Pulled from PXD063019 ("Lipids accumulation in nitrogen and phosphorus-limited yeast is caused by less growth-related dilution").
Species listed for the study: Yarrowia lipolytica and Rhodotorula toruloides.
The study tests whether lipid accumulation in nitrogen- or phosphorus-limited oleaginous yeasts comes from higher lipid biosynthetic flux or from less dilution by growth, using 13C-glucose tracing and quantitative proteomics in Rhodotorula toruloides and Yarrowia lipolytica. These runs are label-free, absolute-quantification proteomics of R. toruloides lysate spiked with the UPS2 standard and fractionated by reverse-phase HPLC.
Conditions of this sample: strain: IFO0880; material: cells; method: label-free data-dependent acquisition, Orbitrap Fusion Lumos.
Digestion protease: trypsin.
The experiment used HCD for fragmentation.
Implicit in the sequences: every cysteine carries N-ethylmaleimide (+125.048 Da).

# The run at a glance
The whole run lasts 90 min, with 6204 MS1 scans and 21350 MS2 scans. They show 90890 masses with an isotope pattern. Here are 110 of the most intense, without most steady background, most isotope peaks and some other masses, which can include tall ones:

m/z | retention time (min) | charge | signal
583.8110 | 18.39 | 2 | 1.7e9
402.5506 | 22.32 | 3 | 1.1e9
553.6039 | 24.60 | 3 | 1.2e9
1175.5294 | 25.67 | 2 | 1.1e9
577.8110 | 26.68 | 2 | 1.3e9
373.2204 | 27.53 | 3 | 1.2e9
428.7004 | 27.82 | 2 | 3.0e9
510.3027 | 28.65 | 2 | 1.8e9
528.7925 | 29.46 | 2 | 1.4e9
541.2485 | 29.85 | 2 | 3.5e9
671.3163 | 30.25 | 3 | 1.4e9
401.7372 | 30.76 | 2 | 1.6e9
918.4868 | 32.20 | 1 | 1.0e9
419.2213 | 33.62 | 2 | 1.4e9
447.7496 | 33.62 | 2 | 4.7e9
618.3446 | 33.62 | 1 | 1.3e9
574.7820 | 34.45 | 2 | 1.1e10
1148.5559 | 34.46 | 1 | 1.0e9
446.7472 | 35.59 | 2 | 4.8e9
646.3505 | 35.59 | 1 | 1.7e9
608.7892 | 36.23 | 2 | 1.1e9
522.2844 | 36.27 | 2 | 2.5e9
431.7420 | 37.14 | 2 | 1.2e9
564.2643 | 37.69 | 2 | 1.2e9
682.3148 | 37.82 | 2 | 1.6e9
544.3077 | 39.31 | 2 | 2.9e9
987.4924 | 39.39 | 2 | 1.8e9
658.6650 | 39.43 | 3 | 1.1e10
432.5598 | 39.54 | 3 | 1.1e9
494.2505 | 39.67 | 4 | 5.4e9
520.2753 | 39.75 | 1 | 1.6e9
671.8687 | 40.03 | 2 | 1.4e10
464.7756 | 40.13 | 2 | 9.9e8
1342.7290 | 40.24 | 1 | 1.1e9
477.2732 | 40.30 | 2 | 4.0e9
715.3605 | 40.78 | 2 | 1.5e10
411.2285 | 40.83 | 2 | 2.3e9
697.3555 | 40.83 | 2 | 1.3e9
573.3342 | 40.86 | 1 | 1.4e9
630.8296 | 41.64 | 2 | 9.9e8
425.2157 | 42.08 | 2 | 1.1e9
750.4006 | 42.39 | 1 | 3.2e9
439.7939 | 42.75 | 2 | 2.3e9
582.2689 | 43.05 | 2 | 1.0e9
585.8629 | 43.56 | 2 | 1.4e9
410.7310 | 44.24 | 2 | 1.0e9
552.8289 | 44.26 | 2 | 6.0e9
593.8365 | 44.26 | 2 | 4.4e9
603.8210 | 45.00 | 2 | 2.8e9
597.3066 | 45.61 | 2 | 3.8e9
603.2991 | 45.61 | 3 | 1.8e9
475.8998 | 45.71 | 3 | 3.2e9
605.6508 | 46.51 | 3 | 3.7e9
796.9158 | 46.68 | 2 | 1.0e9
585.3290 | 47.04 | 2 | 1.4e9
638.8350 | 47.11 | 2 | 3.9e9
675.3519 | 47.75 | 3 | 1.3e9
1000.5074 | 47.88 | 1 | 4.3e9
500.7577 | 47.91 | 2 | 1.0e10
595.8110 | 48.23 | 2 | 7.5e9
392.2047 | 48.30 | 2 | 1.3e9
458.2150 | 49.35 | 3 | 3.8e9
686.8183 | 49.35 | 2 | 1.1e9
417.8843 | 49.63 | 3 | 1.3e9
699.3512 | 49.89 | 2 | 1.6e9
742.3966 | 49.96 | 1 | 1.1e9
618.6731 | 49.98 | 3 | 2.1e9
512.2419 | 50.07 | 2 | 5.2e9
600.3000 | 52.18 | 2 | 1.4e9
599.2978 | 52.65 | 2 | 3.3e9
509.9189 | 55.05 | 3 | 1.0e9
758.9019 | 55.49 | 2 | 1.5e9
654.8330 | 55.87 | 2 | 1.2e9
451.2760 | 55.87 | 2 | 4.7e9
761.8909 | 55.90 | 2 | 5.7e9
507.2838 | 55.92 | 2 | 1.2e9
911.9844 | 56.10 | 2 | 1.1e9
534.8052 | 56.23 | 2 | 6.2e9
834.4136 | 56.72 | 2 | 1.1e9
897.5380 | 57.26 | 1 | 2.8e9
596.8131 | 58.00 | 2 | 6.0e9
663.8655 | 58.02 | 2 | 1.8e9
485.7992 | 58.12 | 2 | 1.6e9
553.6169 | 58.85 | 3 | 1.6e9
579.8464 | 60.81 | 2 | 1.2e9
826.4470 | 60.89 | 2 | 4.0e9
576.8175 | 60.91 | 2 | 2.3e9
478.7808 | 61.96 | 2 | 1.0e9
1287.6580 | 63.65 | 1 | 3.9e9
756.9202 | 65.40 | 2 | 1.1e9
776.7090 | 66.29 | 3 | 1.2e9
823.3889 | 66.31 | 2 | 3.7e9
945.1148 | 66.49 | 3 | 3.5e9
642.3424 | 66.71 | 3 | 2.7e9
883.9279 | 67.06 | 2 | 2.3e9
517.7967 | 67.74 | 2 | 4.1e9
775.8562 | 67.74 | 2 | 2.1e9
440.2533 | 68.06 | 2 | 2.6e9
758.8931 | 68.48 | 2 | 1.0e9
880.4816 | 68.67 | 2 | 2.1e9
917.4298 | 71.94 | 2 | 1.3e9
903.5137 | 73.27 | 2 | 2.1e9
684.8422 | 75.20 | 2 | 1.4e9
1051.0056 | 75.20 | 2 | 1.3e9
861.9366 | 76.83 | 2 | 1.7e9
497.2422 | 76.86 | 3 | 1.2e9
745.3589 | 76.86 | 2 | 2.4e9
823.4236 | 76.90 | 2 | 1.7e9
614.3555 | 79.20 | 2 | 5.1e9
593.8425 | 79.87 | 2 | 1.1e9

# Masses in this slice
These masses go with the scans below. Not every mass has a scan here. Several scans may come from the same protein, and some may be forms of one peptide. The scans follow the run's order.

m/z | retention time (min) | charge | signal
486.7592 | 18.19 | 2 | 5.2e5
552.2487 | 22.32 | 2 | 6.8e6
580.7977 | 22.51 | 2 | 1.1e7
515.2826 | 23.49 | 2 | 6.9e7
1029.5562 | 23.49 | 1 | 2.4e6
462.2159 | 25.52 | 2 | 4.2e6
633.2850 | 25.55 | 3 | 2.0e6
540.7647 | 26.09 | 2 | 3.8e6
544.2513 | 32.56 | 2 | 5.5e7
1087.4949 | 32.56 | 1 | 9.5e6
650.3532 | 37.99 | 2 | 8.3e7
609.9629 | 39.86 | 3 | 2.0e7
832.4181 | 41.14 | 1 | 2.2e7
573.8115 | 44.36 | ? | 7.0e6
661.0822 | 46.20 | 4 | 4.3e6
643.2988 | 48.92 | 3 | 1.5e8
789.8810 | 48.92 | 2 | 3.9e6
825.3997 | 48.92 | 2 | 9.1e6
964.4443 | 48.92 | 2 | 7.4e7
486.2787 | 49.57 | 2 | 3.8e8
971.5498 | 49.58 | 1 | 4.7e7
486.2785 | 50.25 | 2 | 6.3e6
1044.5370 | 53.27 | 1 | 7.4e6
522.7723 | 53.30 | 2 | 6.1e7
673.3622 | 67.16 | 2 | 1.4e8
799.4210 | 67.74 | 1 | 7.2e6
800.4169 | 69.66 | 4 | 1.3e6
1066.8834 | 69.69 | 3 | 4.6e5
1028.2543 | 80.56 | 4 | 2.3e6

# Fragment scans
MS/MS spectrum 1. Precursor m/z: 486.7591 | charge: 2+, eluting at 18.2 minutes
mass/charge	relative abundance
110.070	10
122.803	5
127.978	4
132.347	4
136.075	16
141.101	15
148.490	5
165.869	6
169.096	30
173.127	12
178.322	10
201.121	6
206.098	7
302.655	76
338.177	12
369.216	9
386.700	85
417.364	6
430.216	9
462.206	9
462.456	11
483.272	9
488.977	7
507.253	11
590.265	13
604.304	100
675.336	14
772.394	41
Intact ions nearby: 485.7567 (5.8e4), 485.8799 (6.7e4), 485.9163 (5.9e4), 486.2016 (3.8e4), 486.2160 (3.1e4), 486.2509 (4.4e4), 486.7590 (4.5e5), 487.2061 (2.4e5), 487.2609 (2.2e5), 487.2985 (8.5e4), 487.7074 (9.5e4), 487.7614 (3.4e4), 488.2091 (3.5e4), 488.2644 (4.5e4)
Candidate: none found

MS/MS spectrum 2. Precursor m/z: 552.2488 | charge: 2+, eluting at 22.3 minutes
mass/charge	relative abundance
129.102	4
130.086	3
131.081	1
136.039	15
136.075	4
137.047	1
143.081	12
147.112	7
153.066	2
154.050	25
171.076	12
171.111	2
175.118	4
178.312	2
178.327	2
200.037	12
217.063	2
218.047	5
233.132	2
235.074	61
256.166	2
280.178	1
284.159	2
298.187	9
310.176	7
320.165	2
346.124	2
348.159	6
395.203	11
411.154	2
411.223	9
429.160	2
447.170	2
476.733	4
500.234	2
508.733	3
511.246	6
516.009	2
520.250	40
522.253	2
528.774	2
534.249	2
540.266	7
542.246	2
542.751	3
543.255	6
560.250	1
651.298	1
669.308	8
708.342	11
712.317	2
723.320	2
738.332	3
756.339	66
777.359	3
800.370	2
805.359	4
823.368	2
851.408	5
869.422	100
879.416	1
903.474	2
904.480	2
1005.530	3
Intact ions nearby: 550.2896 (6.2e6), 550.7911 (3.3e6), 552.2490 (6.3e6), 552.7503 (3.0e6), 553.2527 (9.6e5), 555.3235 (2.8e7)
Candidate: SM(ox)ISEETYK (99%)
Protein: Ribonucleoside-diphosphate reductase (AAT19DRAFT_11290, A0A2S9ZXT2)
Peak identities: {"147.112": "y1+", "310.176": "y2+", "411.223": "y3+", "540.266": "y4+", "669.308": "y5+", "756.339": "y6+", "869.422": "y7+", "508.733": "y8++", "235.074": "b2+", "348.159": "b3+", "129.102": "y1-H2O+", "130.086": "y1-NH3+", "522.253": "y4-H2O+", "651.298": "y5-H2O+", "738.332": "y6-H2O+", "851.408": "y7-H2O+", "476.733": "y8-CH4SO++", "171.076": "b2-CH4SO+", "217.063": "b2-H2O+", "284.159": "b3-CH4SO+", "500.234": "b5-CH4SO+", "320.165": "a3+", "520.250": "parent-CH4SO++", "346.124": "int(SEE)", "447.170": "int(SEET)", "136.075": "imm(Y)"}

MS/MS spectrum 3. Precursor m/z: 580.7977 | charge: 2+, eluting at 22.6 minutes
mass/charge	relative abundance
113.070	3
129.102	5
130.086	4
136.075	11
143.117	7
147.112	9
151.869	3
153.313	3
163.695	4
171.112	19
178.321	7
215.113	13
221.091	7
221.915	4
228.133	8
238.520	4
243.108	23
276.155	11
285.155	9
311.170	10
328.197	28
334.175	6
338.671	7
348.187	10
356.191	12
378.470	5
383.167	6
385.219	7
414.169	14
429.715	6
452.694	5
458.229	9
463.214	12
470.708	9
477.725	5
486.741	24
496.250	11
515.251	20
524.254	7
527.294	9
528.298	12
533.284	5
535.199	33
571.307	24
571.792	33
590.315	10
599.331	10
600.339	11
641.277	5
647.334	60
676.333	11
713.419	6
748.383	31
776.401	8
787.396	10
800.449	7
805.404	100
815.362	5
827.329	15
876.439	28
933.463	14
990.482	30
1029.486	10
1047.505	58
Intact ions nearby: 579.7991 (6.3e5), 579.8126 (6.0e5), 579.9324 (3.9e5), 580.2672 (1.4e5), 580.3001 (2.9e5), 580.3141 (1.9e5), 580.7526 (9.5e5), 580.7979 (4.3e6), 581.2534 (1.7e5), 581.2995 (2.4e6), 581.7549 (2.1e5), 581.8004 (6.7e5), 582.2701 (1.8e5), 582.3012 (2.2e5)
Candidate: LGGGAGTGGSGLEK (99%)
Protein: Calcineurin subunit B (Rt10032_c07g3053, A0A511KGI5)
Peak identities: {"147.112": "y1+", "276.155": "y2+", "533.284": "y5+", "590.315": "y6+", "647.334": "y7+", "748.383": "y8+", "805.404": "y9+", "876.439": "y10+", "933.463": "y11+", "990.482": "y12+", "1047.505": "y13+", "524.254": "y13++", "171.112": "b2+", "228.133": "b3+", "285.155": "b4+", "356.191": "b5+", "129.102": "y1-H2O+", "130.086": "y1-NH3+", "787.396": "y9-H2O+", "429.715": "y10-H2O++", "458.229": "y11-H2O++", "486.741": "y12-H2O++", "1029.486": "y13-H2O+", "515.251": "y13-H2O++", "496.250": "b7-H2O+", "143.117": "a2+", "328.197": "a5+", "571.792": "parent-H2O++", "243.108": "int(GGGA)"}

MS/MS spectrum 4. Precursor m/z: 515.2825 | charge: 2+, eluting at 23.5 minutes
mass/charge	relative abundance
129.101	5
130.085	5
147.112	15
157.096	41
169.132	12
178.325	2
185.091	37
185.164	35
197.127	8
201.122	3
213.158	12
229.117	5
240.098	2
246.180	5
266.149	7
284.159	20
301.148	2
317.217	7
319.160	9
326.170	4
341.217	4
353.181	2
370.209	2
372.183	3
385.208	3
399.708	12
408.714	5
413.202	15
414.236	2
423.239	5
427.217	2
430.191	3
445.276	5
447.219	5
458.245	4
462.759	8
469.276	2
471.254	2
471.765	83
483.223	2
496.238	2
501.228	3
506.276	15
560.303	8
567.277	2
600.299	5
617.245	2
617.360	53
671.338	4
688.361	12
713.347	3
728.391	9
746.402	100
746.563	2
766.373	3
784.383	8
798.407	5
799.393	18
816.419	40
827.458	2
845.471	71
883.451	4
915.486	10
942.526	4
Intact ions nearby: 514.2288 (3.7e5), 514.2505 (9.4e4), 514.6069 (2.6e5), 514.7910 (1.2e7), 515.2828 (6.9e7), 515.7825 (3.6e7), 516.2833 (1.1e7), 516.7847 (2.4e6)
Candidate: SPVETAQAVK (99%)
Protein: BY PROTMAP: gi|472585171|gb|EMS22737.1| xaa-pro aminopeptidase [Rhodosporidium toruloides NP11] gi|647400063|emb|CDR45168.1| RHTO0S10e05952g1_1 [Rhodosporidium toruloides] (FGENESH: predicted gene_6.155, A0A0K3CFN2)
Peak identities: {"147.112": "y1+", "246.180": "y2+", "317.217": "y3+", "445.276": "y4+", "617.360": "y6+", "746.402": "y7+", "845.471": "y8+", "423.239": "y8++", "942.526": "y9+", "471.765": "y9++", "185.091": "b2+", "284.159": "b3+", "413.202": "b4+", "713.347": "b7+", "784.383": "b8+", "883.451": "b9+", "129.101": "y1-H2O+", "130.085": "y1-NH3+", "728.391": "y7-H2O+", "827.458": "y8-H2O+", "414.236": "y8-H2O++", "462.759": "y9-H2O++", "266.149": "b3-H2O+", "496.238": "b5-H2O+", "567.277": "b6-H2O+", "766.373": "b8-H2O+", "157.096": "a2+", "385.208": "a4+", "506.276": "parent-H2O++", "169.132": "int(PV-CO)", "197.127": "int(PV)", "201.122": "int(VE-CO)", "229.117": "int(VE)", "301.148": "int(TAQ)", "326.170": "int(PVE)", "370.209": "int(AQAV)", "427.217": "int(PVET)", "430.191": "int(ETAQ)"}
Likely co-fragmented peptide: IVQQLQGDK, 2+, precursor 514.79. Ions: b2+ 213.158, y3+ 319.160, b3+ 341.217, y4+ 447.219, b4+ 469.276, y5+ 560.303, y6+ 688.361, y7+ 816.419, y8+ 915.486

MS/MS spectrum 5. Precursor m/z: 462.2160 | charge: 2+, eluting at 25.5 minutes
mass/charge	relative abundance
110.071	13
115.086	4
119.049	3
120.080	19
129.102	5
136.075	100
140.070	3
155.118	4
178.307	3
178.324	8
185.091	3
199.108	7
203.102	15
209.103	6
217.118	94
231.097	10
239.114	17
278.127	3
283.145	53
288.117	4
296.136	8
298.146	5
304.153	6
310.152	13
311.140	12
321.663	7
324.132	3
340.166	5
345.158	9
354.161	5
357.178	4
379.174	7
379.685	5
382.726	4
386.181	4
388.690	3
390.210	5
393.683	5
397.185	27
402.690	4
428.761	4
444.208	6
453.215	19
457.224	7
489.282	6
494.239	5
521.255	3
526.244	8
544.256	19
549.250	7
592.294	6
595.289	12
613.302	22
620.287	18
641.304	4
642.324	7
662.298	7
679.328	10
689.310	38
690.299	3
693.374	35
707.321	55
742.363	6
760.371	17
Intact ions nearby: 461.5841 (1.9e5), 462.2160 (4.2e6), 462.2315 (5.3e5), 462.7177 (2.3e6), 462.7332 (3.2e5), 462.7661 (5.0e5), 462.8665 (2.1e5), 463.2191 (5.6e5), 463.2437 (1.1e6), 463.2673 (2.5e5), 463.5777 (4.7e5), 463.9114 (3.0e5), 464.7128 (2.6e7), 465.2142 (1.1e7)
Candidate: YFTHASPT (99%)
Protein: Ribonucleoside-diphosphate reductase (AAT19DRAFT_11290, A0A2S9ZXT2)
Peak identities: {"217.118": "y2+", "304.153": "y3+", "613.302": "y6+", "760.371": "y7+", "311.140": "b2+", "549.250": "b4+", "620.287": "b5+", "707.321": "b6+", "354.161": "b6++", "402.690": "b7++", "199.108": "y2-H2O+", "357.178": "y4-H2O+", "494.239": "y5-H2O+", "595.289": "y6-H2O+", "298.146": "y6-H2O++", "742.363": "y7-H2O+", "689.310": "b6-H2O+", "345.158": "b6-H2O++", "393.683": "b7-H2O++", "283.145": "a2+", "521.255": "a4+", "592.294": "a5+", "679.328": "a6+", "453.215": "parent-H2O++", "239.114": "int(TH)", "278.127": "int(HAS-H2O)", "296.136": "int(HAS)", "310.152": "int(THA)", "397.185": "int(THAS)", "457.224": "int(FTHA)", "110.071": "imm(H)", "120.080": "imm(F)", "136.075": "imm(Y)"}

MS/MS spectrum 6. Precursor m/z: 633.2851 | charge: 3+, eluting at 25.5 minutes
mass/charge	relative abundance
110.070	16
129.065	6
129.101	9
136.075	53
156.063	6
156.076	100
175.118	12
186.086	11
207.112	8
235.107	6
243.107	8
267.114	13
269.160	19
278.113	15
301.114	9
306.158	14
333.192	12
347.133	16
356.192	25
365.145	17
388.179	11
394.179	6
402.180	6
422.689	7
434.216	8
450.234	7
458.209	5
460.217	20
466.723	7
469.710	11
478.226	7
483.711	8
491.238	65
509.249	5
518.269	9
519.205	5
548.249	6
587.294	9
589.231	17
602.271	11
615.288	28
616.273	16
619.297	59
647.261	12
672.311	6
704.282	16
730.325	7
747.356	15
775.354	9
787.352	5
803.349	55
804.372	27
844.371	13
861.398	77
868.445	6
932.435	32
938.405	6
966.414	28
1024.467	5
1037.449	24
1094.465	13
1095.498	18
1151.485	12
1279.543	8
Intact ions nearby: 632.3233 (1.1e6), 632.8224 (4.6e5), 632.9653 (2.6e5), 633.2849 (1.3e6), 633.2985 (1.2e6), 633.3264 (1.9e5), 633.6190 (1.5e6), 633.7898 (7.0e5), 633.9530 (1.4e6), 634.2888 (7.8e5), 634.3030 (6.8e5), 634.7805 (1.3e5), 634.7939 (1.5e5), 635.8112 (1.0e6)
Candidate: MYSHQGVYAGGQQGQMR (99%)
Protein: DNA helicase (FGENESH: predicted gene_2.97, A0A0K3C8U2)
Peak identities: {"175.118": "y1+", "306.158": "y2+", "434.216": "y3+", "491.238": "y4+", "619.297": "y5+", "747.356": "y6+", "804.372": "y7+", "861.398": "y8+", "932.435": "y9+", "466.723": "y9++", "1095.498": "y10+", "548.249": "y10++", "519.205": "b4+", "647.261": "b5+", "704.282": "b6+", "803.349": "b7+", "402.180": "b7++", "966.414": "b8+", "483.711": "b8++", "1037.449": "b9+", "1094.465": "b10+", "1151.485": "b11+", "1279.543": "b12+", "602.271": "y5-NH3+", "730.325": "y6-NH3+", "787.352": "y7-NH3+", "394.179": "y7-NH3++", "844.371": "y8-NH3+", "422.689": "y8-NH3++", "458.209": "y9-NH3++", "267.114": "a2+", "775.354": "a7+", "129.065": "int(AG)", "186.086": "int(QG)", "207.112": "int(YA-CO)", "235.107": "int(YA)", "243.107": "int(GGQ)", "110.070": "imm(H)", "136.075": "imm(Y)"}

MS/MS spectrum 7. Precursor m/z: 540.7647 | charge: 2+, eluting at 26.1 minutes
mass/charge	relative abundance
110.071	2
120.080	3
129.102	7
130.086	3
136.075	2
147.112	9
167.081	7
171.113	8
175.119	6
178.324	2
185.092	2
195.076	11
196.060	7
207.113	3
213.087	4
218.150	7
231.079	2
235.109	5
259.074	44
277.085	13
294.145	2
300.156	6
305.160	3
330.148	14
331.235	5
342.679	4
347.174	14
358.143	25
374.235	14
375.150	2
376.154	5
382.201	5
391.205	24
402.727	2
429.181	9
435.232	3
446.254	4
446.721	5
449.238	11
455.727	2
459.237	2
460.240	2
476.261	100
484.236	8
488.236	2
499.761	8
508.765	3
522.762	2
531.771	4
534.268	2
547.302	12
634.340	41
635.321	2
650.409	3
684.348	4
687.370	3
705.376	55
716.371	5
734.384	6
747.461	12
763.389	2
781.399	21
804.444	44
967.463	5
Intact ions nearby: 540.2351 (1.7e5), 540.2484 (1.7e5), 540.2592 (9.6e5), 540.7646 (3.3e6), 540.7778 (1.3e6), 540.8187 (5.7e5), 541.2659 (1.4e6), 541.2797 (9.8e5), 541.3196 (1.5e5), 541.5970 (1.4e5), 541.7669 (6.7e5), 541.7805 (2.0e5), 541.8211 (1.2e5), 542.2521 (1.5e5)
Candidate: EM(ox)VASTDIAK (99%)
Protein: Calcineurin subunit B (Rt10032_c07g3053, A0A511KGI5)
Peak identities: {"147.112": "y1+", "218.150": "y2+", "331.235": "y3+", "547.302": "y5+", "634.340": "y6+", "705.376": "y7+", "804.444": "y8+", "402.727": "y8++", "277.085": "b2+", "376.154": "b3+", "129.102": "y1-H2O+", "130.086": "y1-NH3+", "687.370": "y7-H2O+", "213.087": "b2-CH4SO+", "259.074": "b2-H2O+", "358.143": "b3-H2O+", "429.181": "b4-H2O+", "508.765": "parent-CH4SO++", "171.113": "int(VA)", "300.156": "int(DIA)", "375.150": "int(ASTD)"}

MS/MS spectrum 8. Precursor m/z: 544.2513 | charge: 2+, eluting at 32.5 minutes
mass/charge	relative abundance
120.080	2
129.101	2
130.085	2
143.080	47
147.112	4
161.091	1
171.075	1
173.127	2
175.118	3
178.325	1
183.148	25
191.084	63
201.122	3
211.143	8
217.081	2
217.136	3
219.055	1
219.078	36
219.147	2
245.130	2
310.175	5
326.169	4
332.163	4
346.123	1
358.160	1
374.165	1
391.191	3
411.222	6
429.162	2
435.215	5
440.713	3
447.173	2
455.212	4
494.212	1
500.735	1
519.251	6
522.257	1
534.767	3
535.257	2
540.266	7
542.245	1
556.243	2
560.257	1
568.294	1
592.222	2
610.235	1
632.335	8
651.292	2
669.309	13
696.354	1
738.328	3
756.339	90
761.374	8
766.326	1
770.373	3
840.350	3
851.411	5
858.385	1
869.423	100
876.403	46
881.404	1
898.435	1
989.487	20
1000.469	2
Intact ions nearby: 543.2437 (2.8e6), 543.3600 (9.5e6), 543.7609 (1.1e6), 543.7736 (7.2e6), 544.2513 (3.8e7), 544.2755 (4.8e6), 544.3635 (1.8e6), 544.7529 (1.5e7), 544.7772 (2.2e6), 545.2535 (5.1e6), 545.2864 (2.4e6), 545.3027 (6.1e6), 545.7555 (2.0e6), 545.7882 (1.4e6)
Relative to scan 2, this peptide measures about 15.99 Da lighter. Recurring here: scan 2's y1+, y2+, y3+, y4+, y5+, y6+ and y7+. Moved by the same mass, divided by the ion's charge: scan 2's b2+ to 219.078, b3+ to 332.163, y8++ to 500.735.
Candidate: SMISEETYK (99%)
Protein: Ribonucleoside-diphosphate reductase (AAT19DRAFT_11290, A0A2S9ZXT2)
Peak identities: {"147.112": "y1+", "310.175": "y2+", "411.222": "y3+", "540.266": "y4+", "669.309": "y5+", "756.339": "y6+", "869.423": "y7+", "435.215": "y7++", "1000.469": "y8+", "500.735": "y8++", "219.078": "b2+", "332.163": "b3+", "129.101": "y1-H2O+", "130.085": "y1-NH3+", "522.257": "y4-H2O+", "651.292": "y5-H2O+", "738.328": "y6-H2O+", "851.411": "y7-H2O+", "191.084": "a2+", "173.127": "int(IS-CO)", "201.122": "int(IS)", "217.081": "int(SE)", "217.136": "int(MI-CO)", "245.130": "int(MI)", "346.123": "int(SEE)", "447.173": "int(SEET)"}

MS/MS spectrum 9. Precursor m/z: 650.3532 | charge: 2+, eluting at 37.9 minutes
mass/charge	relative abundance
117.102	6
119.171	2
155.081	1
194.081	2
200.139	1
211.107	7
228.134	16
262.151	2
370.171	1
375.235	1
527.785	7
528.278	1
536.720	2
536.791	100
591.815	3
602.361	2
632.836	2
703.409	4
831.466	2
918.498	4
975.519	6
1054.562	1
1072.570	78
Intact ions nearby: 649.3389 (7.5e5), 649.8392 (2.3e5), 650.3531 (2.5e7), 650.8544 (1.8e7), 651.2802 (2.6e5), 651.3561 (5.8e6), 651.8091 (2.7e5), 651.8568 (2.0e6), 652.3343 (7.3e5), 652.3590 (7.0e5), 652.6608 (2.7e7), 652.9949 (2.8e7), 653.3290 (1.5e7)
Candidate: VQPGSQTNLLSR (99%)
Protein: DNA helicase (FGENESH: predicted gene_2.97, A0A0K3C8U2)
Peak identities: {"262.151": "y2+", "375.235": "y3+", "602.361": "y5+", "703.409": "y6+", "831.466": "y7+", "918.498": "y8+", "975.519": "y9+", "1072.570": "y10+", "536.791": "y10++", "228.134": "b2+", "1054.562": "y10-H2O+", "527.785": "y10-H2O++", "528.278": "y10-NH3++", "591.815": "y11-H2O++", "211.107": "b2-NH3+", "200.139": "a2+", "155.081": "int(PG)", "370.171": "int(QPGS)"}

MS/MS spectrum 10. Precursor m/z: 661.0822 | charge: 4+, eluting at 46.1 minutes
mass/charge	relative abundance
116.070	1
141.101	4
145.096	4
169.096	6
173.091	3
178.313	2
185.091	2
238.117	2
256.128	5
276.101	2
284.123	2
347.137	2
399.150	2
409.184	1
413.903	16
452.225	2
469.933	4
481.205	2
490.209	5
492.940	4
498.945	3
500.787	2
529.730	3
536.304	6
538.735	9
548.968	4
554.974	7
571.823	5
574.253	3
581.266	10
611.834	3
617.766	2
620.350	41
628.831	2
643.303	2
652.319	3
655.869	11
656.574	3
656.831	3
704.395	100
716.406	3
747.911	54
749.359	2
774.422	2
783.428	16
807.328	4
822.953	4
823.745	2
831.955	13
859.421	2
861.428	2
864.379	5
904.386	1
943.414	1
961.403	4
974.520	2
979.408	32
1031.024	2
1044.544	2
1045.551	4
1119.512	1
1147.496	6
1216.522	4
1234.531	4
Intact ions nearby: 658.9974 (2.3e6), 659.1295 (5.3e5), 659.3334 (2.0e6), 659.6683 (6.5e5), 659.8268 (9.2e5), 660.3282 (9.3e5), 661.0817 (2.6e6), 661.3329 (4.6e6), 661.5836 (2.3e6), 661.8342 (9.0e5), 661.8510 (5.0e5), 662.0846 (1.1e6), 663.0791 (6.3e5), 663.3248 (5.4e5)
Candidate: TAAAHEPADDPASPAPAAAGRPPLFSR (99%)
Protein: Major facilitator superfamily domain-containing protein (AAT19DRAFT_15229, A0A2T0A6L7)
Peak identities: {"716.406": "y6+", "500.787": "y9++", "536.304": "y10++", "571.823": "y11++", "620.350": "y12++", "413.903": "y12+++", "655.869": "y13++", "704.395": "y14++", "469.933": "y14+++", "747.911": "y15++", "498.945": "y15+++", "783.428": "y16++", "831.955": "y17++", "554.974": "y17+++", "1031.024": "y21++", "823.745": "y25+++", "173.091": "b2+", "452.225": "b5+", "581.266": "b6+", "749.359": "b8+", "864.379": "b9+", "979.408": "b10+", "490.209": "b10++", "538.735": "b11++", "1147.496": "b12+", "574.253": "b12++", "1234.531": "b13+", "617.766": "b13++", "611.834": "y12-NH3++", "774.422": "y16-H2O++", "822.953": "y17-H2O++", "961.403": "b10-H2O+", "481.205": "b10-H2O++", "529.730": "b11-H2O++", "1216.522": "b13-H2O+", "145.096": "a2+", "656.574": "parent-H2O++++", "656.831": "parent-NH3++++", "141.101": "int(PA-CO)", "169.096": "int(PA)", "185.091": "int(SP)", "238.117": "int(PAS-H2O)", "256.128": "int(PAS)", "284.123": "int(PAD)", "399.150": "int(PADD)", "409.184": "int(AAHE)"}

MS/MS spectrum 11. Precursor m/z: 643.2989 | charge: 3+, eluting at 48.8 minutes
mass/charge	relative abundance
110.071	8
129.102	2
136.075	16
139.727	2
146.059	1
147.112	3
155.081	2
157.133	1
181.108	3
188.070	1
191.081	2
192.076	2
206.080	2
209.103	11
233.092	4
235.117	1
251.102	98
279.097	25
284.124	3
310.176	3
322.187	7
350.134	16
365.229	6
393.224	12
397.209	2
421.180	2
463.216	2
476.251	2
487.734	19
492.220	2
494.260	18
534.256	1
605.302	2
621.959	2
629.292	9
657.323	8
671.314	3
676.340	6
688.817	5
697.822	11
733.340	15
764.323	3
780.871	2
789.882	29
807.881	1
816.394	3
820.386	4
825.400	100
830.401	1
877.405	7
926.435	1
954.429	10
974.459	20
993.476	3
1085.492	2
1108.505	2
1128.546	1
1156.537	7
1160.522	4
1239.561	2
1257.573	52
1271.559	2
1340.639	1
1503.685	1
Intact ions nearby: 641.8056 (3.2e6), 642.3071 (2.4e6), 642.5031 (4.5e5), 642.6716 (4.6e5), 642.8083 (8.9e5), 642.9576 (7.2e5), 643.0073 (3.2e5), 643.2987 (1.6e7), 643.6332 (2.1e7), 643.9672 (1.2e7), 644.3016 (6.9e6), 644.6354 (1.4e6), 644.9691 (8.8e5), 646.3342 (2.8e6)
Candidate: DYAIAHPGEPGYYPSYK (99%)
Protein: Ribonucleoside-diphosphate reductase (AAT19DRAFT_11290, A0A2S9ZXT2)
Peak identities: {"147.112": "y1+", "310.176": "y2+", "397.209": "y3+", "494.260": "y4+", "657.323": "y5+", "820.386": "y6+", "877.405": "y7+", "974.459": "y8+", "487.734": "y8++", "1160.522": "y10+", "1257.573": "y11+", "629.292": "y11++", "697.822": "y12++", "733.340": "y13++", "789.882": "y14++", "279.097": "b2+", "350.134": "b3+", "463.216": "b4+", "534.256": "b5+", "671.314": "b6+", "954.429": "b9+", "1108.505": "b11+", "1271.559": "b12+", "129.102": "y1-H2O+", "476.251": "y4-H2O+", "1085.492": "y9-H2O+", "1239.561": "y11-H2O+", "688.817": "y12-H2O++", "780.871": "y14-H2O++", "816.394": "y15-H2O++", "251.102": "a2+", "926.435": "a9+", "155.081": "int(PG)", "181.108": "int(AH-CO)", "209.103": "int(AH)", "235.117": "int(HP)", "284.124": "int(PGE)", "322.187": "int(IAH)", "393.224": "int(AIAH)", "421.180": "int(HPGE)", "110.071": "imm(H)", "136.075": "imm(Y)"}

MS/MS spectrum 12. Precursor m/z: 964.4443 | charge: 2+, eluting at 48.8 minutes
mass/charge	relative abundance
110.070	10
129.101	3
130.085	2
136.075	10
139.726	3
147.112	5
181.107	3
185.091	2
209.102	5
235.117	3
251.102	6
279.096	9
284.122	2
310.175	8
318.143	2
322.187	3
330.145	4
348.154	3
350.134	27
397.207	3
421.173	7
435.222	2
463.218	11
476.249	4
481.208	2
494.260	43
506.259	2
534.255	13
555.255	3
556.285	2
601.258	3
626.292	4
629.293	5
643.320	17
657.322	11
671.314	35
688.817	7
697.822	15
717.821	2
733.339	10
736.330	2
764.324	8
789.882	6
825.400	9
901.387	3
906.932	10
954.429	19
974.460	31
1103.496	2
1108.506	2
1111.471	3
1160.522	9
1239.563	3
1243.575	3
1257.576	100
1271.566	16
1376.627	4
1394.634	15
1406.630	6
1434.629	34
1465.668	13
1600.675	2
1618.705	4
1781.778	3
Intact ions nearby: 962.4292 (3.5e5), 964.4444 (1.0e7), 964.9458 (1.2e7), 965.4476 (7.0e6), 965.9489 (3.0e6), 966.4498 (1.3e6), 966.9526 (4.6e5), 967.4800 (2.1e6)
Same neutral mass as scan 11, at another charge and at about the same time. The peaks in common include scan 11's y5+, y8+, y10+, y11+, y11++, y12++, y13++ and y14++.
Candidate: DYAIAHPGEPGYYPSYK (99%)
Protein: Ribonucleoside-diphosphate reductase (AAT19DRAFT_11290, A0A2S9ZXT2)
Peak identities: {"147.112": "y1+", "310.175": "y2+", "397.207": "y3+", "494.260": "y4+", "657.322": "y5+", "974.460": "y8+", "1103.496": "y9+", "1160.522": "y10+", "1257.576": "y11+", "629.293": "y11++", "1394.634": "y12+", "697.822": "y12++", "1465.668": "y13+", "733.339": "y13++", "789.882": "y14++", "906.932": "y16++", "279.096": "b2+", "350.134": "b3+", "463.218": "b4+", "534.255": "b5+", "671.314": "b6+", "954.429": "b9+", "1108.506": "b11+", "1271.566": "b12+", "1434.629": "b13+", "717.821": "b13++", "1618.705": "b15+", "1781.778": "b16+", "129.101": "y1-H2O+", "130.085": "y1-NH3+", "476.249": "y4-H2O+", "1239.563": "y11-H2O+", "1376.627": "y12-H2O+", "688.817": "y12-H2O++", "251.102": "a2+", "435.222": "a4+", "506.259": "a5+", "643.320": "a6+", "1243.575": "a12+", "1406.630": "a13+", "181.107": "int(AH-CO)", "185.091": "int(PS)", "209.102": "int(AH)", "235.117": "int(HP)", "284.122": "int(PGE)", "318.143": "int(PGY)", "322.187": "int(IAH)", "330.145": "int(YPS-H2O)", "348.154": "int(YPS)", "481.208": "int(PGYY)", "601.258": "int(PGEPGY)", "110.070": "imm(H)", "136.075": "imm(Y)"}

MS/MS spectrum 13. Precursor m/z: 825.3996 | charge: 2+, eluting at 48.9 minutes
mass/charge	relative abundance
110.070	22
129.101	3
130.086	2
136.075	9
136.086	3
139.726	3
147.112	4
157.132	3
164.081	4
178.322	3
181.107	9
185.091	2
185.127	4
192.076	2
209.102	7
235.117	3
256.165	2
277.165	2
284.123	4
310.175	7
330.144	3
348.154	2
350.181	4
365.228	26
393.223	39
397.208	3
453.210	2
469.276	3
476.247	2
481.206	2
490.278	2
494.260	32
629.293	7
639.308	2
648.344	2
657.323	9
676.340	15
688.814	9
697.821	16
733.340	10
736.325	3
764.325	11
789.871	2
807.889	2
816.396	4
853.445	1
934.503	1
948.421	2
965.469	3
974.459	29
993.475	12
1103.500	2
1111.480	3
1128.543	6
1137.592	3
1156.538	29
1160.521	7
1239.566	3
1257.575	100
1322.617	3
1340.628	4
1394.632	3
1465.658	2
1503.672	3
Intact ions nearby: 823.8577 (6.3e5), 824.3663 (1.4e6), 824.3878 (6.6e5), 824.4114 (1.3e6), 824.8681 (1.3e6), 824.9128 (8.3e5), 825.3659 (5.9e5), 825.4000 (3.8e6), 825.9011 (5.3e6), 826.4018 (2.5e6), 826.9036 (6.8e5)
Against scan 12, this peptide measures about 278.09 Da lighter. The two peak together, so the shorter may have broken off the longer in the ion source. Shared peaks include scan 12's y9+, y10+, y11+, y11++, y12+, y12++, y13+ and y13++. Moved by the same mass: scan 12's b4+ to 185.127 (b2+ here), b5+ to 256.165 (b3+ here), b6+ to 393.223 (b4+ here), b9+ to 676.340 (b7+ here), b12+ to 993.475 (b10+ here).
Candidate: AIAHPGEPGYYPSYK (99%)
Protein: Ribonucleoside-diphosphate reductase (AAT19DRAFT_11290, A0A2S9ZXT2)
Peak identities: {"147.112": "y1+", "310.175": "y2+", "397.208": "y3+", "494.260": "y4+", "657.323": "y5+", "974.459": "y8+", "1103.500": "y9+", "1160.521": "y10+", "1257.575": "y11+", "629.293": "y11++", "1394.632": "y12+", "697.821": "y12++", "1465.658": "y13+", "733.340": "y13++", "185.127": "b2+", "256.165": "b3+", "393.223": "b4+", "490.278": "b5+", "676.340": "b7+", "993.475": "b10+", "1156.538": "b11+", "1340.628": "b13+", "1503.672": "b14+", "129.101": "y1-H2O+", "130.086": "y1-NH3+", "476.247": "y4-H2O+", "639.308": "y5-H2O+", "1239.566": "y11-H2O+", "688.814": "y12-H2O++", "1322.617": "b13-H2O+", "157.132": "a2+", "365.228": "a4+", "648.344": "a7+", "1128.543": "a11+", "816.396": "parent-H2O++", "181.107": "int(AH-CO)", "185.091": "int(PS)", "209.102": "int(AH)", "235.117": "int(HP)", "284.123": "int(PGE)", "330.144": "int(YPS-H2O)", "348.154": "int(YPS)", "481.206": "int(PGYY)", "110.070": "imm(H)", "136.075": "imm(Y)"}

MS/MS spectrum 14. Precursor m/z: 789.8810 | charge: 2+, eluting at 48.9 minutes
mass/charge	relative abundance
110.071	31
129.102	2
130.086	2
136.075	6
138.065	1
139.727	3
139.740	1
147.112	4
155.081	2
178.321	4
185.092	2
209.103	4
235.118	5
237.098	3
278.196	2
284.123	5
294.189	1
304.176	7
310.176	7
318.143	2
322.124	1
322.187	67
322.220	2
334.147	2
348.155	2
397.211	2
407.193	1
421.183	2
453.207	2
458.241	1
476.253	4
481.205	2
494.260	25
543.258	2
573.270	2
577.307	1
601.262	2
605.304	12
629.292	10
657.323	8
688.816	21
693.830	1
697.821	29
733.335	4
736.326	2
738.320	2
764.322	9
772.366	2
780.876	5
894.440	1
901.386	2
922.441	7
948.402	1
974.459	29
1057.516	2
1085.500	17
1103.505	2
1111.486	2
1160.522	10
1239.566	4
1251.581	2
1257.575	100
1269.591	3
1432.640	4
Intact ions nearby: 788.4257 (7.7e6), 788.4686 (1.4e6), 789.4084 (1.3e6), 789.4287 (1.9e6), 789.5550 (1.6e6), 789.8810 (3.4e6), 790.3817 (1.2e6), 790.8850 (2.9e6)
Against scan 13, this peptide measures about 71.04 Da lighter. The two peak together, so the shorter may have broken off the longer in the ion source. The peaks in common include scan 13's y5+, y8+, y9+, y10+, y11+, y11++, y12++ and y13++. Shifted by that mass: that scan's b4+ to 322.187 (b3+ here), b7+ to 605.304 (b6+ here), b10+ to 922.441 (b9+ here), b11+ to 1085.500 (b10+ here), b13+ to 1269.591 (b12+ here).
Candidate: IAHPGEPGYYPSYK (99%)
Protein: Ribonucleoside-diphosphate reductase (AAT19DRAFT_11290, A0A2S9ZXT2)
Peak identities: {"147.112": "y1+", "310.176": "y2+", "397.211": "y3+", "494.260": "y4+", "657.323": "y5+", "974.459": "y8+", "1103.505": "y9+", "1160.522": "y10+", "1257.575": "y11+", "629.292": "y11++", "697.821": "y12++", "733.335": "y13++", "322.187": "b3+", "605.304": "b6+", "922.441": "b9+", "1085.500": "b10+", "543.258": "b10++", "1269.591": "b12+", "1432.640": "b13+", "129.102": "y1-H2O+", "130.086": "y1-NH3+", "476.253": "y4-H2O+", "1239.566": "y11-H2O+", "688.816": "y12-H2O++", "304.176": "b3-H2O+", "1251.581": "b12-H2O+", "294.189": "a3+", "577.307": "a6+", "894.440": "a9+", "780.876": "parent-H2O++", "155.081": "int(PG)", "185.092": "int(PS)", "209.103": "int(AH)", "235.118": "int(HP)", "284.123": "int(PGE)", "318.143": "int(PGY)", "348.155": "int(YPS)", "421.183": "int(HPGE)", "481.205": "int(PGYY)", "601.262": "int(PGEPGY)", "110.071": "imm(H)", "136.075": "imm(Y)"}

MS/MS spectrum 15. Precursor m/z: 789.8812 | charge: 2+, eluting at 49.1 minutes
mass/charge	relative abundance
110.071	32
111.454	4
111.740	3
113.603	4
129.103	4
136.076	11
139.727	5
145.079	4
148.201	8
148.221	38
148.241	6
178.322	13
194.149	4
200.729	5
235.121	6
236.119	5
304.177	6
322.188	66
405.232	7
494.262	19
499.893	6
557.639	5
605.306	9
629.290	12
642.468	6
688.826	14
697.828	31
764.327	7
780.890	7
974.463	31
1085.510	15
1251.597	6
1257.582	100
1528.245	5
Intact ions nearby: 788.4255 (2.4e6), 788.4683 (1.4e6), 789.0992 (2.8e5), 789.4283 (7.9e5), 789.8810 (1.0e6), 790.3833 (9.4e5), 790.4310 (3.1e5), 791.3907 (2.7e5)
The same precursor as scan 14 and at about the same time. The peaks in common include that scan's b3+, b6+, b10+, y4+, y8+, y11+, y11++ and y12++.
Candidate: IAHPGEPGYYPSYK (90%)
Protein: Ribonucleoside-diphosphate reductase (AAT19DRAFT_11290, A0A2S9ZXT2)
Peak identities: {"494.262": "y4+", "974.463": "y8+", "1257.582": "y11+", "629.290": "y11++", "697.828": "y12++", "322.188": "b3+", "605.306": "b6+", "1085.510": "b10+", "129.103": "y1-H2O+", "688.826": "y12-H2O++", "304.177": "b3-H2O+", "235.121": "int(HP)", "110.071": "imm(H)", "136.076": "imm(Y)"}

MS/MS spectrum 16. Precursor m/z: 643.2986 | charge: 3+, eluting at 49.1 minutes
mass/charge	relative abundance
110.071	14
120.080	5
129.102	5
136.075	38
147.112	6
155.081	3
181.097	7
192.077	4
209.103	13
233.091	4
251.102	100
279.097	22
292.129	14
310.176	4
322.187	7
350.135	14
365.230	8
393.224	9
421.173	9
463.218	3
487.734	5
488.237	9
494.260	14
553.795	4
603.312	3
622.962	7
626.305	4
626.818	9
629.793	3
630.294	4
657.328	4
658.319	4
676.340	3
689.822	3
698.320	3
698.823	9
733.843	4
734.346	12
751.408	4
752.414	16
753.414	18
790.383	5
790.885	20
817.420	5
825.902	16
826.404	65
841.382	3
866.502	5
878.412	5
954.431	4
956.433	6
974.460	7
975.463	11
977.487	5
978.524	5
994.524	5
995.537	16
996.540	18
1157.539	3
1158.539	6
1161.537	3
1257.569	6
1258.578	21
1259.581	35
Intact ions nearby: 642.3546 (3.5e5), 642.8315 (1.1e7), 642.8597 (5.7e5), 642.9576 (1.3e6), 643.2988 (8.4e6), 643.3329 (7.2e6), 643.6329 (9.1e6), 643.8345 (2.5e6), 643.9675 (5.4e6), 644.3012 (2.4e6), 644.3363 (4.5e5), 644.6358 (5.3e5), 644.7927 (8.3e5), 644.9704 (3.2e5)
The same neutral mass as scan 12, in a different charge state and at about the same time. Recurring here: scan 12's b4+, b9+, y1+, y2+, y4+, y5+, y8+ and y11+.
Candidate: DYAIAHPGEPGYYPSYK (99%)
Protein: Ribonucleoside-diphosphate reductase (AAT19DRAFT_11290, A0A2S9ZXT2)
Peak identities: {"147.112": "y1+", "310.176": "y2+", "494.260": "y4+", "657.328": "y5+", "974.460": "y8+", "487.734": "y8++", "1257.569": "y11+", "279.097": "b2+", "350.135": "b3+", "463.218": "b4+", "954.431": "b9+", "129.102": "y1-H2O+", "251.102": "a2+", "322.187": "int(IAH)", "393.224": "int(AIAH)", "110.071": "imm(H)", "136.075": "imm(Y)"}

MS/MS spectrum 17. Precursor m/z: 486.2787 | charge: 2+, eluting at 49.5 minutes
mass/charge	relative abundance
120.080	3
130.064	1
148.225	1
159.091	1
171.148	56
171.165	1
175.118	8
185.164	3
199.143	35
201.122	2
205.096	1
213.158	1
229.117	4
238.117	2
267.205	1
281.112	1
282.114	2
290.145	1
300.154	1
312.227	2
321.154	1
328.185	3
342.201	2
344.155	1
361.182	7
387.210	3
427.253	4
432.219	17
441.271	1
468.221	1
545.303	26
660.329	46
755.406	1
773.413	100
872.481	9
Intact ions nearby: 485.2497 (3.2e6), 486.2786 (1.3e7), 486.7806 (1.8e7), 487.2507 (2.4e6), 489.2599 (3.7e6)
Candidate: VVIDLAADR (99%)
Protein: Ribonucleoside-diphosphate reductase (AAT19DRAFT_11290, A0A2S9ZXT2)
Peak identities: {"175.118": "y1+", "290.145": "y2+", "361.182": "y3+", "432.219": "y4+", "545.303": "y5+", "660.329": "y6+", "773.413": "y7+", "387.210": "y7++", "872.481": "y8+", "199.143": "b2+", "312.227": "b3+", "427.253": "b4+", "344.155": "y3-NH3+", "755.406": "y7-H2O+", "171.148": "a2+", "185.164": "int(VI-CO)", "201.122": "int(ID-CO)", "213.158": "int(VI)", "229.117": "int(ID)", "300.154": "int(DLA)", "328.185": "int(VID)", "342.201": "int(IDL)", "441.271": "int(VIDL)"}

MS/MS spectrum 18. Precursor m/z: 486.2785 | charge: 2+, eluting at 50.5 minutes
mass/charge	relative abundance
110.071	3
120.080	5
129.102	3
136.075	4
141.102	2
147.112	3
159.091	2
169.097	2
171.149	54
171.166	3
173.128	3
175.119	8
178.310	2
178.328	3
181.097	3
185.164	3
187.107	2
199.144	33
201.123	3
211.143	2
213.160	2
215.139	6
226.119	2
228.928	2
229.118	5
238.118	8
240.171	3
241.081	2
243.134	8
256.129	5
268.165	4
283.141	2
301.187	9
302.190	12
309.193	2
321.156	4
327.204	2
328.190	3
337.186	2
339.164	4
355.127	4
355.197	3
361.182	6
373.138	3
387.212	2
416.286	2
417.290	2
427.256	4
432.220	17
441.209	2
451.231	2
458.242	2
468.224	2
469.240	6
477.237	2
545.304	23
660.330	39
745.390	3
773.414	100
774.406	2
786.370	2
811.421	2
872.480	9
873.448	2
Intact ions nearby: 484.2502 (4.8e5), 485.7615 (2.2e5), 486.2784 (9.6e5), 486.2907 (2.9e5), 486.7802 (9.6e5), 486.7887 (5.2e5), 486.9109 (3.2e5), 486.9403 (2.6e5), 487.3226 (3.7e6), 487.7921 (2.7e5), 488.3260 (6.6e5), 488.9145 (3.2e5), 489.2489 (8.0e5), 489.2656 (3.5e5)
The same precursor as scan 17. The peaks in common include scan 17's y1+, y3+, y4+, y5+, y6+, y7+, y7++ and y8+.
Candidate: VVIDLAADR (99%)
Protein: Ribonucleoside-diphosphate reductase (AAT19DRAFT_11290, A0A2S9ZXT2)
Peak identities: {"175.119": "y1+", "361.182": "y3+", "432.220": "y4+", "545.304": "y5+", "660.330": "y6+", "773.414": "y7+", "387.212": "y7++", "872.480": "y8+", "199.144": "b2+", "427.256": "b4+", "171.149": "a2+", "185.164": "int(VI-CO)", "201.123": "int(ID-CO)", "213.160": "int(VI)", "229.118": "int(ID)"}

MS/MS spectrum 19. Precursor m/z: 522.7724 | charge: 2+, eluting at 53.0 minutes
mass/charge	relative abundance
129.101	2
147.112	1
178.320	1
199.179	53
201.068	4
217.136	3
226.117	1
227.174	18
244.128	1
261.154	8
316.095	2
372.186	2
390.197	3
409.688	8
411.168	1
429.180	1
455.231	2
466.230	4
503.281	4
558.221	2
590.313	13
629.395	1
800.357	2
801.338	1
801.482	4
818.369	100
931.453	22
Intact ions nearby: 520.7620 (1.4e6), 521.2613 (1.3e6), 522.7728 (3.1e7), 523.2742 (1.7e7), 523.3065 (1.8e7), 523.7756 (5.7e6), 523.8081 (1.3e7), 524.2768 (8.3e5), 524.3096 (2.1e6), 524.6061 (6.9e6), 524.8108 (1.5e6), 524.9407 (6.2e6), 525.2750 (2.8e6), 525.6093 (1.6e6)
Candidate: LLCSLENK (99%)
Protein: Ribonucleoside-diphosphate reductase (AAT19DRAFT_11290, A0A2S9ZXT2)
Peak identities: {"147.112": "y1+", "261.154": "y2+", "390.197": "y3+", "503.281": "y4+", "590.313": "y5+", "818.369": "y6+", "409.688": "y6++", "931.453": "y7+", "466.230": "y7++", "227.174": "b2+", "455.231": "b3+", "129.101": "y1-H2O+", "244.128": "y2-NH3+", "372.186": "y3-H2O+", "800.357": "y6-H2O+", "801.338": "y6-NH3+", "199.179": "a2+", "316.095": "int(CS)", "411.168": "int(LCS-H2O)", "429.180": "int(LCS)", "558.221": "int(CSLE)"}

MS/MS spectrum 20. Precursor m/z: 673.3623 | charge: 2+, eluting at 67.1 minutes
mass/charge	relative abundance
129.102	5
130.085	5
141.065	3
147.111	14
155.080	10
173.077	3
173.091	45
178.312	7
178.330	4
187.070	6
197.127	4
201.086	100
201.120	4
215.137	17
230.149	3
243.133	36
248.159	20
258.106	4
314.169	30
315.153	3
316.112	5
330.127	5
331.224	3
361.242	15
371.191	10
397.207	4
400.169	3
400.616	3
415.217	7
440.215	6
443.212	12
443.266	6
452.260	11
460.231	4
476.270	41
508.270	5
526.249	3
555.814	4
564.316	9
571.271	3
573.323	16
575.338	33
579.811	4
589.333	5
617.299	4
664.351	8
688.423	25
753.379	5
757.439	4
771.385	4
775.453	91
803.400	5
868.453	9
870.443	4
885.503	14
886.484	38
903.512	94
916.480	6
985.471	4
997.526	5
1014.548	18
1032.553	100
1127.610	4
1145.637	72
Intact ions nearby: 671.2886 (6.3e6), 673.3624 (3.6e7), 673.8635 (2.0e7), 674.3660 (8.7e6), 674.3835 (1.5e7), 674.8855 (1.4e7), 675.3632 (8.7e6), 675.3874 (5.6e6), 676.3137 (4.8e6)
Candidate: AELEQSLVDLTK (99%)
Protein: Calcineurin subunit B (Rt10032_c07g3053, A0A511KGI5)
Peak identities: {"147.111": "y1+", "248.159": "y2+", "361.242": "y3+", "476.270": "y4+", "575.338": "y5+", "688.423": "y6+", "775.453": "y7+", "903.512": "y8+", "452.260": "y8++", "1032.553": "y9+", "1145.637": "y10+", "573.323": "y10++", "201.086": "b2+", "314.169": "b3+", "443.212": "b4+", "571.271": "b5+", "771.385": "b7+", "870.443": "b8+", "985.471": "b9+", "129.102": "y1-H2O+", "130.085": "y1-NH3+", "230.149": "y2-H2O+", "757.439": "y7-H2O+", "885.503": "y8-H2O+", "886.484": "y8-NH3+", "1014.548": "y9-H2O+", "508.270": "y9-NH3++", "564.316": "y10-H2O++", "753.379": "b7-H2O+", "173.091": "a2+", "415.217": "a4+", "664.351": "parent-H2O++", "197.127": "int(LT-H2O)", "215.137": "int(LT)", "243.133": "int(EL)", "258.106": "int(EQ)", "371.191": "int(LEQ)"}

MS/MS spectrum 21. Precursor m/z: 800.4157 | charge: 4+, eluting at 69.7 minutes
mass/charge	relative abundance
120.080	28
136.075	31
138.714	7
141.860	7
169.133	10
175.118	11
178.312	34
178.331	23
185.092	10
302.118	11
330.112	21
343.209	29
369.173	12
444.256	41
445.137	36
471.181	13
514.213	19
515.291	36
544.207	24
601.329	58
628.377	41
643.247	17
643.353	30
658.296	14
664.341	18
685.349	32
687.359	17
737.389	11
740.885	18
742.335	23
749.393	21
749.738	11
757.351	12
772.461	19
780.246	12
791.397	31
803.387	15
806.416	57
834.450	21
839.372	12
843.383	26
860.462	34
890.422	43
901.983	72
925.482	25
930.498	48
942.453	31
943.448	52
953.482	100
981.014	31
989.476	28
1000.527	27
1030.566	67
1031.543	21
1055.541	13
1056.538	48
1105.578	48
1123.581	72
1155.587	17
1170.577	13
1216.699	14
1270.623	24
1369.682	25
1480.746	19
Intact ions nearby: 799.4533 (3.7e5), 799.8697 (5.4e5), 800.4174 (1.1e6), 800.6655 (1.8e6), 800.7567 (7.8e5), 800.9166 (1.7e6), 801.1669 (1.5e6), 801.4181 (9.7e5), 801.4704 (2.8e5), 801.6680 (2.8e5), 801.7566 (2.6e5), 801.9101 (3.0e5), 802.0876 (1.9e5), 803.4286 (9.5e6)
Candidate: RTSLNAYFPSTTGPPKPPSPLVSSDPLTDR (90%)
Protein: RHTO0S12e03840g1_1 (RHTO0S_12e03840g, A0A061BEQ3)
Peak identities: {"175.118": "y1+", "601.329": "y5+", "803.387": "y7+", "890.422": "y8+", "989.476": "y9+", "1480.746": "y14+", "740.885": "y14++", "901.983": "y17++", "930.498": "y18++", "981.014": "y19++", "1031.543": "y20++", "1123.581": "y22++", "749.393": "y22+++", "643.353": "b6+", "806.416": "b7+", "953.482": "b8+", "1000.527": "b19++", "1105.578": "b21++", "737.389": "b21+++", "925.482": "a8+", "185.092": "int(PS)", "120.080": "imm(F)", "136.075": "imm(Y)"}

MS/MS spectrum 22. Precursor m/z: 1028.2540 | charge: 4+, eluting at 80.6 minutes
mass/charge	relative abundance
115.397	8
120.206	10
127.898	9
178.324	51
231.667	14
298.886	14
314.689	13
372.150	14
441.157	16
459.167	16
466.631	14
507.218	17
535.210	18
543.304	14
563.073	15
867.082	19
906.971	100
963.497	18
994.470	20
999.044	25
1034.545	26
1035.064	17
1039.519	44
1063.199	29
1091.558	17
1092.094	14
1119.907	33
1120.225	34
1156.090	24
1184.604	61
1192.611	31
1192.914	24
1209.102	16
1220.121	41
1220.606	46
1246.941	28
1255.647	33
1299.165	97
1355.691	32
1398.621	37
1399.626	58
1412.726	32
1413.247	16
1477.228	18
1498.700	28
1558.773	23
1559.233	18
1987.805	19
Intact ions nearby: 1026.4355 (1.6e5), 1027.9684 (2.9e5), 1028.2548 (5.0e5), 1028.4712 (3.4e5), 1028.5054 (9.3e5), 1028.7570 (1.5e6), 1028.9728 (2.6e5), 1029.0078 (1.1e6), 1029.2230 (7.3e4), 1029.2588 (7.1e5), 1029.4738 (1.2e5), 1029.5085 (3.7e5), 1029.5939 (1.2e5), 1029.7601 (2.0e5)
Candidate: EGGQYFAGLAYENISAAGENAALPHYEPSPYRPTLISR (90%)
Protein: BY PROTMAP: gi|472585171|gb|EMS22737.1| xaa-pro aminopeptidase [Rhodosporidium toruloides NP11] gi|647400063|emb|CDR45168.1| RHTO0S10e05952g1_1 [Rhodosporidium toruloides] (FGENESH: predicted gene_6.155, A0A0K3CFN2)
Peak identities: {"906.971": "y15++", "963.497": "y16++", "999.044": "y17++", "1034.545": "y18++", "1091.558": "y19++", "1156.090": "y20++", "1184.604": "y21++", "1220.121": "y22++", "1255.647": "y23++", "1299.165": "y24++", "1355.691": "y25++", "1412.726": "y26++", "1477.228": "y27++", "1558.773": "y28++", "1039.519": "y28+++", "1063.199": "y29+++", "1119.907": "y31+++", "1192.611": "y33+++", "1246.941": "y34+++", "372.150": "b4+", "535.210": "b5+", "994.470": "b10+", "543.304": "y9-NH3++", "507.218": "a5+"}

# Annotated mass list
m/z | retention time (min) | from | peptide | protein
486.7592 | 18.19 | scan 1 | unassigned | -
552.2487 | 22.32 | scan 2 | SM(ox)ISEETYK | Ribonucleoside-diphosphate reductase (A0A2S9ZXT2)
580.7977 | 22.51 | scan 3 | LGGGAGTGGSGLEK | Calcineurin subunit B (A0A511KGI5)
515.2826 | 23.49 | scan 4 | SPVETAQAVK | BY PROTMAP: gi|472585171|gb|EMS22737.1| xaa-pro aminopeptidase [Rhodosporidium toruloides NP11] gi|647400063|emb|CDR45168.1| RHTO0S10e05952g1_1 [Rhodosporidium toruloides] (A0A0K3CFN2)
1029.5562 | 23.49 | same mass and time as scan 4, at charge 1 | SPVETAQAVK | BY PROTMAP: gi|472585171|gb|EMS22737.1| xaa-pro aminopeptidase [Rhodosporidium toruloides NP11] gi|647400063|emb|CDR45168.1| RHTO0S10e05952g1_1 [Rhodosporidium toruloides] (A0A0K3CFN2)
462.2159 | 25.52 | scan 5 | YFTHASPT | Ribonucleoside-diphosphate reductase (A0A2S9ZXT2)
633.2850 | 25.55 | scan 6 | MYSHQGVYAGGQQGQMR | DNA helicase (A0A0K3C8U2)
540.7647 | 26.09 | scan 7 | EM(ox)VASTDIAK | Calcineurin subunit B (A0A511KGI5)
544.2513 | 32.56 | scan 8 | SMISEETYK | Ribonucleoside-diphosphate reductase (A0A2S9ZXT2)
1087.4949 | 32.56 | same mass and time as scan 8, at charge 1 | SMISEETYK | Ribonucleoside-diphosphate reductase (A0A2S9ZXT2)
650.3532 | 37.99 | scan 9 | VQPGSQTNLLSR | DNA helicase (A0A0K3C8U2)
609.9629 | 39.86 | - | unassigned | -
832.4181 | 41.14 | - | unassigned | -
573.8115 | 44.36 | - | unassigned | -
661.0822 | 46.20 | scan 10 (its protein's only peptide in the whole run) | TAAAHEPADDPASPAPAAAGRPPLFSR | Major facilitator superfamily domain-containing protein (A0A2T0A6L7) (rests on one peptide)
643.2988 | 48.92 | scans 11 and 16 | DYAIAHPGEPGYYPSYK | Ribonucleoside-diphosphate reductase (A0A2S9ZXT2)
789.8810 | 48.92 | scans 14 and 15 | IAHPGEPGYYPSYK | Ribonucleoside-diphosphate reductase (A0A2S9ZXT2)
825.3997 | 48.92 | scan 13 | AIAHPGEPGYYPSYK | Ribonucleoside-diphosphate reductase (A0A2S9ZXT2)
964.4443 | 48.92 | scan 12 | DYAIAHPGEPGYYPSYK | Ribonucleoside-diphosphate reductase (A0A2S9ZXT2)
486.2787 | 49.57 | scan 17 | VVIDLAADR | Ribonucleoside-diphosphate reductase (A0A2S9ZXT2)
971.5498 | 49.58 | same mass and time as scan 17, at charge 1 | VVIDLAADR | Ribonucleoside-diphosphate reductase (A0A2S9ZXT2)
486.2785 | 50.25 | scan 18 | VVIDLAADR | Ribonucleoside-diphosphate reductase (A0A2S9ZXT2)
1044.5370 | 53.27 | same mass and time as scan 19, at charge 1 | LLCSLENK | Ribonucleoside-diphosphate reductase (A0A2S9ZXT2)
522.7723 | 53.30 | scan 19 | LLCSLENK | Ribonucleoside-diphosphate reductase (A0A2S9ZXT2)
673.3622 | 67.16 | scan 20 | AELEQSLVDLTK | Calcineurin subunit B (A0A511KGI5)
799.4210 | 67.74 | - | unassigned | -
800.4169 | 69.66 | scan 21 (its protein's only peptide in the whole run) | RTSLNAYFPSTTGPPKPPSPLVSSDPLTDR | RHTO0S12e03840g1_1 (A0A061BEQ3) (rests on one peptide)
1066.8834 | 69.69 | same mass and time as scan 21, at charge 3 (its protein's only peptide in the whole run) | RTSLNAYFPSTTGPPKPPSPLVSSDPLTDR | RHTO0S12e03840g1_1 (A0A061BEQ3) (rests on one peptide)
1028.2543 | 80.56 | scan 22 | EGGQYFAGLAYENISAAGENAALPHYEPSPYRPTLISR | BY PROTMAP: gi|472585171|gb|EMS22737.1| xaa-pro aminopeptidase [Rhodosporidium toruloides NP11] gi|647400063|emb|CDR45168.1| RHTO0S10e05952g1_1 [Rhodosporidium toruloides] (A0A0K3CFN2)

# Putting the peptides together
- Scans 2, 5, 8, 11, 12, 13, 14, 15, 16, 17, 18 and 19: 7 peptides of Ribonucleoside-diphosphate reductase (AAT19DRAFT_11290, A0A2S9ZXT2). These scans cover residues 115-123, 198-205, 549-565, 701-709 and 877-884 of its 932 residues.
- Scans 3, 7 and 20: 3 peptides of Calcineurin subunit B (Rt10032_c07g3053, A0A511KGI5). These scans cover residues 158-167, 441-452 and 568-581 of its 589 residues.
- Scans 4 and 22: 2 peptides of BY PROTMAP: gi|472585171|gb|EMS22737.1| xaa-pro aminopeptidase [Rhodosporidium toruloides NP11] gi|647400063|emb|CDR45168.1| RHTO0S10e05952g1_1 [Rhodosporidium toruloides] (FGENESH: predicted gene_6.155, A0A0K3CFN2). These scans cover residues 346-355 and 405-442 of its 648 residues.
- Scans 6 and 9: 2 peptides of DNA helicase (FGENESH: predicted gene_2.97, A0A0K3C8U2). These scans cover residues 442-458 and 893-904 of its 1311 residues.